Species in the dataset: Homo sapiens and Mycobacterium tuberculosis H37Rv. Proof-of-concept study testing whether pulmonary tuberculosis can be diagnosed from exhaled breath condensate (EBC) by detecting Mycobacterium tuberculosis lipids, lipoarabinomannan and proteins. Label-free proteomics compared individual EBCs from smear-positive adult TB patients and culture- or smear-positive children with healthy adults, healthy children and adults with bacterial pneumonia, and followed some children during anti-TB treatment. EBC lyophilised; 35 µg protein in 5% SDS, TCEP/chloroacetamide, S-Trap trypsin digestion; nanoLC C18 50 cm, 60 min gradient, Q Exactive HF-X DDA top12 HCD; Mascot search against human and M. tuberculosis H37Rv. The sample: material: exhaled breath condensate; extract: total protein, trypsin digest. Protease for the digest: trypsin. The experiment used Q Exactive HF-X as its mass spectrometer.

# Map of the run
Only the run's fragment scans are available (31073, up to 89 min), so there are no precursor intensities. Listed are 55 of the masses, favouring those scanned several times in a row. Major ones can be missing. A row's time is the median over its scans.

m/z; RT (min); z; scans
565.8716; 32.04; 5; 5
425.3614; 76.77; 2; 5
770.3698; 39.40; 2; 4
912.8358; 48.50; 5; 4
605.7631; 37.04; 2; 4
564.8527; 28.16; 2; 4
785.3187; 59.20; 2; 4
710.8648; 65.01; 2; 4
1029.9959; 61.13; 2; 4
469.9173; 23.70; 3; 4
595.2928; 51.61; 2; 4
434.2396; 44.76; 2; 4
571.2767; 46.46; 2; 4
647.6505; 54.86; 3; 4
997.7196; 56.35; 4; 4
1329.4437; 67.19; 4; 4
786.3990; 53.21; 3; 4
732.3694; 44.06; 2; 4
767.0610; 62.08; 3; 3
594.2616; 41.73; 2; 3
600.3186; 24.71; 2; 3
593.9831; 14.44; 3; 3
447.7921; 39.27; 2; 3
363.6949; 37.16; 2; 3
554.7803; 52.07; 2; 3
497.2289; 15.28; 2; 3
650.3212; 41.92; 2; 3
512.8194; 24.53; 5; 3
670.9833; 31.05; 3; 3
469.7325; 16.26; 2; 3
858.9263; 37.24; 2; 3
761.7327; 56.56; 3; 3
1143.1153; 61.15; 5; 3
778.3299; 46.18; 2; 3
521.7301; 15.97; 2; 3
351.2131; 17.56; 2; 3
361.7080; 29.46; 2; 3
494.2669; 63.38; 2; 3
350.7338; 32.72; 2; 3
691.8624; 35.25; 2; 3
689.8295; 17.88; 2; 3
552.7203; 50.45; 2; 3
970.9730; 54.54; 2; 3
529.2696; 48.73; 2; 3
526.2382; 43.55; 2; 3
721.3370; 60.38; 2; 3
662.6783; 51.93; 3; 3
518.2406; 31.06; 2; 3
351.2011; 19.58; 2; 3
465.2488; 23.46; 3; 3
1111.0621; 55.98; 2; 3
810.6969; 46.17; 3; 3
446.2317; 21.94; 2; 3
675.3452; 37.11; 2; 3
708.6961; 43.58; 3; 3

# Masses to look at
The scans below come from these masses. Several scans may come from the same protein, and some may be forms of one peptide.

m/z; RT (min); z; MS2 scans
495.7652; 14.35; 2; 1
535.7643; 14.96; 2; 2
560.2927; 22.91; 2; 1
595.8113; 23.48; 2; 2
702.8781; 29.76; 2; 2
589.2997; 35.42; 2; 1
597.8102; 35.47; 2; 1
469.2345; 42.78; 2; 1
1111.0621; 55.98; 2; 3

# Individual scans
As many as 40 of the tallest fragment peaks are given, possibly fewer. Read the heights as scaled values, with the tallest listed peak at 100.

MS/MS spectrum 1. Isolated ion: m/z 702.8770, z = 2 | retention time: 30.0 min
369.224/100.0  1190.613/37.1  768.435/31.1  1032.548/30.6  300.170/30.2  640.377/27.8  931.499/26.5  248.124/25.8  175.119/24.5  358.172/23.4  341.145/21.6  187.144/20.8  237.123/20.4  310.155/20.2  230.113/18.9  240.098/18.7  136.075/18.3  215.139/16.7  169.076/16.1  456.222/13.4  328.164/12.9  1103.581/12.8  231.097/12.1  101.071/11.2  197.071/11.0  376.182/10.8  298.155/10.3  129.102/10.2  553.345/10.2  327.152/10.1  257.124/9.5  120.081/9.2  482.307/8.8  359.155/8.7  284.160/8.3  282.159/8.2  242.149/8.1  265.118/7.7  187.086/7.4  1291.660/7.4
Peaks accounted for: immonium Q (101.071) | immonium Y (136.075) | y1 (175.119) | a2 (187.144) | b2 (215.139) | TY-CO internal (237.123) | TY internal (265.118) | b3-H2O (284.160) | y3 (369.224) | y4 (482.307) | y5 (553.345) | y6 (640.377) | y7 (768.435) | y8 (931.499) | y9 (1032.548) | y10 (1103.581) | y11 (1190.613) | y12 (1291.660)
Top hit: ITSATYQSAIPPR, 0.99
From: Immunogenic protein MPT64 (mpt64, P9WIN9, Mycobacterium tuberculosis)

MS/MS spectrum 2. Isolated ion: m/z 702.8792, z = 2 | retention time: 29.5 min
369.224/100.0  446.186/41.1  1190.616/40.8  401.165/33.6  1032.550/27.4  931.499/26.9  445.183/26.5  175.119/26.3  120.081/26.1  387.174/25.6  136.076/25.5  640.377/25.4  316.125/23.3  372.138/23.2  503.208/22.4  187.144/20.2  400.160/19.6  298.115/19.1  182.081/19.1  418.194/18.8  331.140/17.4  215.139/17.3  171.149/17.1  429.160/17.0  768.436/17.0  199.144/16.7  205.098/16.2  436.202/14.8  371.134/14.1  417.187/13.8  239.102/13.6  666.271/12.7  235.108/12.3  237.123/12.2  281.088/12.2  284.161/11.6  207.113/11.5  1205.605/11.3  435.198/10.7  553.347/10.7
Same precursor as scan 1. Shared peaks include scan 1's y1, y3, y5, y6, y7, y8, y9 and y11.
Peaks accounted for: immonium Y (136.076) | y1 (175.119) | a2 (187.144) | b2 (215.139) | b3-H2O (284.161) | y3 (369.224) | y5 (553.347) | y6 (640.377) | y7 (768.436) | y8 (931.499) | y9 (1032.550) | y11 (1190.616)
Top hit: ITSATYQSAIPPR, 0.99
From: Immunogenic protein MPT64 (mpt64, P9WIN9, Mycobacterium tuberculosis)

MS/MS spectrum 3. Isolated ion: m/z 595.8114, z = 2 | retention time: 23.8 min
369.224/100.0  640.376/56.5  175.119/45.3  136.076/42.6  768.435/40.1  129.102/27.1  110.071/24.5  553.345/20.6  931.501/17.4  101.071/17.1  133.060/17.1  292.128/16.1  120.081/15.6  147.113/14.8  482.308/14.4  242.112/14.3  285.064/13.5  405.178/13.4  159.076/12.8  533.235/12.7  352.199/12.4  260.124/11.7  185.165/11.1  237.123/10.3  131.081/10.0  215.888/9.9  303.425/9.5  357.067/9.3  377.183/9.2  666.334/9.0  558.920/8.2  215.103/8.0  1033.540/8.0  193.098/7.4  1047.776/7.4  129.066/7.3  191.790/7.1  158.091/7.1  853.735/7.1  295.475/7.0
Compared with scan 1, the neutral mass is about 214.13 Da lighter. Shared peaks include scan 1's y1, y3, y4, y5, y6, y7 and y8.
Peaks accounted for: immonium Q (101.071) | a2 (131.081) | immonium Y (136.076) | y1-NH3 (158.091) | b2 (159.076) | y1 (175.119) | b3-H2O (242.112) | b3 (260.124) | YQ internal (292.128) | y3-NH3 (352.199) | y3 (369.224) | b4-H2O (405.178) | y4 (482.308) | b5-H2O (533.235) | y5 (553.345) | y6 (640.376) | y7 (768.435) | y8 (931.501)
Top hit: SATYQSAIPPR, 0.99
From: Immunogenic protein MPT64 (mpt64, P9WIN9, Mycobacterium tuberculosis)

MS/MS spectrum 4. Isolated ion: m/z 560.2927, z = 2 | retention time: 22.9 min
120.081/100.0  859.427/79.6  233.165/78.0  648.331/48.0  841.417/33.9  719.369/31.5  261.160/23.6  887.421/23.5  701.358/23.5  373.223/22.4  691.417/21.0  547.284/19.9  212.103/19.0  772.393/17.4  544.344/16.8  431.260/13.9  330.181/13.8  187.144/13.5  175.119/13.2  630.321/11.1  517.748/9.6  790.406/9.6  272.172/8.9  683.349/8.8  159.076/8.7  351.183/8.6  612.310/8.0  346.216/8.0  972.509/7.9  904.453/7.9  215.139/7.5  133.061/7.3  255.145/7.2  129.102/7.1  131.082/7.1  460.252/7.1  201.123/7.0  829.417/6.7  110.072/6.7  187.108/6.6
Peaks accounted for: immonium F (120.081) | SA-CO internal (131.082) | SA internal (159.076) | y1 (175.119) | LS internal (201.123) | a2 (233.165) | y2-NH3 (255.145) | b2 (261.160) | y2 (272.172) | b3-H2O (330.181) | y7++ (351.183) | y3 (373.223) | y4 (460.252) | y5 (547.284) | y6-H2O (612.310) | y6 (630.321) | y7-H2O (683.349) | y7 (701.358) | y8 (772.393) | y9-H2O (841.417) | y9 (859.427) | y10 (972.509)
Top hit: FLSAAT(-h2o)SSTPR, 0.55 or FLS(-h2o)AATSSTPR, 0.25
The fragments leave the site open.
From: Immunogenic protein MPT64 (mpt64, P9WIN9, Mycobacterium tuberculosis), if the peptide is right

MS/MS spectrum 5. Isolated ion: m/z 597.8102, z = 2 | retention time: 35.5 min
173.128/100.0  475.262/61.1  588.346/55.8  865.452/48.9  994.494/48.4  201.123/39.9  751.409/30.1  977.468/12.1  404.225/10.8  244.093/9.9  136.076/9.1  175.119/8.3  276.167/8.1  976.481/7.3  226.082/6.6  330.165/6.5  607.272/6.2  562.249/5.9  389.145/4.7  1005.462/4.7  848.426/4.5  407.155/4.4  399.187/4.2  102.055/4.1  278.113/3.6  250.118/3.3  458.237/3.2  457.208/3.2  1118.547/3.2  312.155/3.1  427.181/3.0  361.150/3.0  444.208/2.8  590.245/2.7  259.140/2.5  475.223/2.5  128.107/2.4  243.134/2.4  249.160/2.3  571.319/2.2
Peaks accounted for: immonium E (102.055) | immonium Y (136.076) | a2 (173.128) | y1 (175.119) | b2 (201.123) | EN-H2O internal (226.082) | LE internal (243.134) | EN internal (244.093) | NY-CO internal (250.118) | y2-NH3 (259.140) | y2 (276.167) | NY internal (278.113) | b3-H2O (312.155) | b3 (330.165) | ENY-H2O internal (389.145) | y3 (404.225) | ENY internal (407.155) | b4-NH3 (427.181) | b4 (444.208) | y4-NH3 (458.237) | y4 (475.262) | y5-NH3 (571.319) | y5 (588.346) | b5-NH3 (590.245) | b5 (607.272) | y6 (751.409) | y7-NH3 (848.426) | y7 (865.452) | y8-H2O (976.481) | y8-NH3 (977.468) | y8 (994.494)
Top hit: SLENYIAQTR, 0.99
From: Immunogenic protein MPT64 (mpt64, P9WIN9, Mycobacterium tuberculosis)

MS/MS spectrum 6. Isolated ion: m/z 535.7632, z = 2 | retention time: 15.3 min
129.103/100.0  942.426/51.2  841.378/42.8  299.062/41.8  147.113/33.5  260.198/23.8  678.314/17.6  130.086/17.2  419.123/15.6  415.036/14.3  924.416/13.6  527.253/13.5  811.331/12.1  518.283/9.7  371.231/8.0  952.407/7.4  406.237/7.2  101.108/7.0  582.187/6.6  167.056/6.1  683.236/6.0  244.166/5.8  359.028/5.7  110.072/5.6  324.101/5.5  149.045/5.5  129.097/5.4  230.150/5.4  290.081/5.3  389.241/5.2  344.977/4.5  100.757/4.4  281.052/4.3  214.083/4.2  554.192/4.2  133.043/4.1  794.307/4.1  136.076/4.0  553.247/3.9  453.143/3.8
Peaks accounted for: a1 (101.108) | y1-H2O (129.103) | y1-NH3 (130.086) | immonium C(cam) (133.043) | immonium Y (136.076) | y1 (147.113) | b2 (230.150) | y2 (260.198) | C(cam)E internal (290.081) | YC(cam) internal (324.101) | y3-H2O (371.231) | y3 (389.241) | C(cam)EE internal (419.123) | YC(cam)E internal (453.143) | y4 (518.283) | precursor-NH3++ (527.253) | b4 (553.247) | TYC(cam)E internal (554.192) | YC(cam)EE internal (582.187) | y5 (678.314) | b6-NH3 (794.307) | b6 (811.331) | y6 (841.378) | b7 (924.416) | y7 (942.426)
Top hit: KTYC(cam)EELK, 0.99
From: Immunogenic protein MPT64 (mpt64, P9WIN9, Mycobacterium tuberculosis)

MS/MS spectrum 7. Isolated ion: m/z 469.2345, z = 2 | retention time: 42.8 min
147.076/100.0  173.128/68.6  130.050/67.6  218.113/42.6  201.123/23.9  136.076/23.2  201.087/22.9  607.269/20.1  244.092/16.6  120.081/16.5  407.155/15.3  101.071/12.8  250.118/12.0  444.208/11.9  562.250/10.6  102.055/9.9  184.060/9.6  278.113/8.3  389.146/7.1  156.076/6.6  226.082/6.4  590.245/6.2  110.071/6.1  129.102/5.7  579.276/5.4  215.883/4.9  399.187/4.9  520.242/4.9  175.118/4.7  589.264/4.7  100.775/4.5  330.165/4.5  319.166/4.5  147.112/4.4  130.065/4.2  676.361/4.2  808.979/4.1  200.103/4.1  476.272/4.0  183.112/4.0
Against scan 5, this peptide measures about 257.15 Da lighter. The peaks in common include scan 5's b2, b3, b4 and b5. Moved by the same mass: scan 5's y3 to 147.076 (y1 here), y4 to 218.113 (y2 here).
Peaks accounted for: immonium Q (101.071) | immonium E (102.055) | y1-NH3 (130.050) | immonium Y (136.076) | y1 (147.076) | a2 (173.128) | b2-H2O (183.112) | y2-H2O (200.103) | y2-NH3 (201.087) | b2 (201.123) | y2 (218.113) | EN-H2O internal (226.082) | EN internal (244.092) | NY-CO internal (250.118) | NY internal (278.113) | b3 (330.165) | ENY-H2O internal (389.146) | ENY internal (407.155) | b4 (444.208) | LENY internal (520.242) | a5 (579.276) | b5-H2O (589.264) | b5-NH3 (590.245) | b5 (607.269)
Top hit: SLENYIAQ, 0.99
From: Immunogenic protein MPT64 (mpt64, P9WIN9, Mycobacterium tuberculosis)

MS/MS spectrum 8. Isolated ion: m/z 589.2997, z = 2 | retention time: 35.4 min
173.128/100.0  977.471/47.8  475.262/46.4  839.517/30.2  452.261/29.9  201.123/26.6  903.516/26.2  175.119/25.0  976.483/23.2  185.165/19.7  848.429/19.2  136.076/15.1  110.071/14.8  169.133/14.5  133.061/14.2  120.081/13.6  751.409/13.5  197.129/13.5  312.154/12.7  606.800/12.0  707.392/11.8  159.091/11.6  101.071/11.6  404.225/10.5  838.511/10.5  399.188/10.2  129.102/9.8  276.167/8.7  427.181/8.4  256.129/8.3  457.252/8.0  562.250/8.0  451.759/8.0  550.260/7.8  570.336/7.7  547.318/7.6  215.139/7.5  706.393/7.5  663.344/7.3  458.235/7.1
Peaks accounted for: immonium Q (101.071) | immonium Y (136.076) | a2 (173.128) | y1 (175.119) | b2 (201.123) | y2 (276.167) | b3-H2O (312.154) | a4 (399.188) | y3 (404.225) | b4 (427.181) | y4-H2O (457.252) | y4-NH3 (458.235) | y4 (475.262) | y5-H2O (570.336) | y6 (751.409) | y7 (848.429) | y8 (977.471)
Top hit: SLEN(-nh3)YIAQTR, 0.40
From: Immunogenic protein MPT64 (mpt64, P9WIN9, Mycobacterium tuberculosis), if the peptide is right

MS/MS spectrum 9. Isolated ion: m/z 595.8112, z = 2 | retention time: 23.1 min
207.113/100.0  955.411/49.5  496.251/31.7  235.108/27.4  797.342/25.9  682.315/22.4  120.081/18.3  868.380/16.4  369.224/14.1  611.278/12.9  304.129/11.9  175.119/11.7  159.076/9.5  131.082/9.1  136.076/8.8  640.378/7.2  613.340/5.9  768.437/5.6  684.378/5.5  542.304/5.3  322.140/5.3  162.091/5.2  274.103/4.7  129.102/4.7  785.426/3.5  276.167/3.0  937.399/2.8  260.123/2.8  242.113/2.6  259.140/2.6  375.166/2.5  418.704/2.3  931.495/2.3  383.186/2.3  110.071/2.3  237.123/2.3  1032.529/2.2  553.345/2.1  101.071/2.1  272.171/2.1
The same precursor as scan 3. The peaks in common include scan 3's b2, b3, y1, y3, y5, y6, y7 and y8.
Peaks accounted for: immonium Q (101.071) | a2 (131.082) | immonium Y (136.076) | b2 (159.076) | y1 (175.119) | b3-H2O (242.113) | b3 (260.123) | y2 (272.171) | y3 (369.224) | y5 (553.345) | y6 (640.378) | y7 (768.437) | y8 (931.495)
Top hit: SATYQSAIPPR, 0.99
From: Immunogenic protein MPT64 (mpt64, P9WIN9, Mycobacterium tuberculosis)

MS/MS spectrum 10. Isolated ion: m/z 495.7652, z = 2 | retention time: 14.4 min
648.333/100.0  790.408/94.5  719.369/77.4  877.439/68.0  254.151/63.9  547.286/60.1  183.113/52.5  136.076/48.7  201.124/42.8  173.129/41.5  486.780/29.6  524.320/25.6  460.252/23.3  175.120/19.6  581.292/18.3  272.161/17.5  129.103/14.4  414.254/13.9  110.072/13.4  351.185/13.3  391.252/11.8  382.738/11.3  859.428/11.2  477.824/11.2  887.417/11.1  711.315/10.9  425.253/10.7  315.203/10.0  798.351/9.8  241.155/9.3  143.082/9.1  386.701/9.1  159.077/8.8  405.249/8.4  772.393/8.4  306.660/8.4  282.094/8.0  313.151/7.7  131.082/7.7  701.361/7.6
Peaks accounted for: SA-CO internal (131.082) | AA internal (143.082) | SA internal (159.077) | a2 (173.129) | y1 (175.120) | b2-H2O (183.113) | b2 (201.124) | b3-H2O (254.151) | b3 (272.161) | y7-H2O++ (351.185) | y8-H2O++ (386.701) | y4 (460.252) | y5 (547.286) | y6 (648.333) | y7-H2O (701.361) | y8-H2O (772.393) | y8 (790.408) | y9-H2O (859.428) | y9 (877.439)
Top hit: LSAATSSTPR, 0.99
From: Immunogenic protein MPT64 (mpt64, P9WIN9, Mycobacterium tuberculosis)

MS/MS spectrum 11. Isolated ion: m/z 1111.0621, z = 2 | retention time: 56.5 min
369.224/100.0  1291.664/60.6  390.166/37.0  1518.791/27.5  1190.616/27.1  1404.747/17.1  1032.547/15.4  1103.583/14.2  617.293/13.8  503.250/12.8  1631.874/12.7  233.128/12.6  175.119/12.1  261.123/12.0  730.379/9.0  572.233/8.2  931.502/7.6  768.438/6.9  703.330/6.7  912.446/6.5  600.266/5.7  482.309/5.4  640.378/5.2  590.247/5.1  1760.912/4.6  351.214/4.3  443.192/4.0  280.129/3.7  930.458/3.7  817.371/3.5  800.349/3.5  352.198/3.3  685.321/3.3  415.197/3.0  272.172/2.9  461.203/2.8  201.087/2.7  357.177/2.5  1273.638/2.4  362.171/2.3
Against scan 2, the neutral mass is about 816.37 Da heavier. The peaks in common include that scan's y1, y3, y6, y7, y8, y9 and y11.
Peaks accounted for: y1 (175.119) | b2 (201.087) | PY-CO internal (233.128) | PY internal (261.123) | y2 (272.172) | b3-H2O (280.129) | y3-H2O (351.214) | y3-NH3 (352.198) | ELN internal (357.177) | y3 (369.224) | PYE internal (390.166) | b4-H2O (443.192) | b4 (461.203) | y4 (482.309) | PYEL internal (503.250) | b5-H2O (572.233) | b5 (590.247) | PYELN internal (617.293) | y6 (640.378) | b6-H2O (685.321) | b6 (703.330) | PYELNI internal (730.379) | y7 (768.438) | b7-NH3 (800.349) | b7 (817.371) | b8-H2O (912.446) | b8 (930.458) | y8 (931.502) | y9 (1032.547) | y10 (1103.583) | y11 (1190.616) | y12 (1291.664) | y13 (1404.747) | y14 (1518.791) | y15 (1631.874) | y16 (1760.912)
Top hit: EAPYELNITSATYQSAIPPR, 0.99
From: Immunogenic protein MPT64 (mpt64, P9WIN9, Mycobacterium tuberculosis)

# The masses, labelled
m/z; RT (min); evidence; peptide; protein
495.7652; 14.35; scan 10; LSAATSSTPR; mpt64
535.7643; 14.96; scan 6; KTYC(cam)EELK; mpt64
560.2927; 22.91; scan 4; FLSAAT(-h2o)SSTPR (uncertain); mpt64, if the peptide is right
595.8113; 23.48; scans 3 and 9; SATYQSAIPPR; mpt64
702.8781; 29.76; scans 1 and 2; ITSATYQSAIPPR; mpt64
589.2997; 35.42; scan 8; SLEN(-nh3)YIAQTR (only a guess); mpt64, if the peptide is right
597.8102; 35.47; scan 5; SLENYIAQTR; mpt64
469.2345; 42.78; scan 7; SLENYIAQ; mpt64
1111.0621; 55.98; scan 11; EAPYELNITSATYQSAIPPR; mpt64

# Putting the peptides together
- Scans 1, 2, 3, 5, 6, 7, 9, 10 and 11: 7 peptides of Immunogenic protein MPT64 (mpt64, P9WIN9, Mycobacterium tuberculosis). These scans cover residues 26-33, 65-74 and 78-107 of its 228 residues. Scans 4 and 8 may belong here too.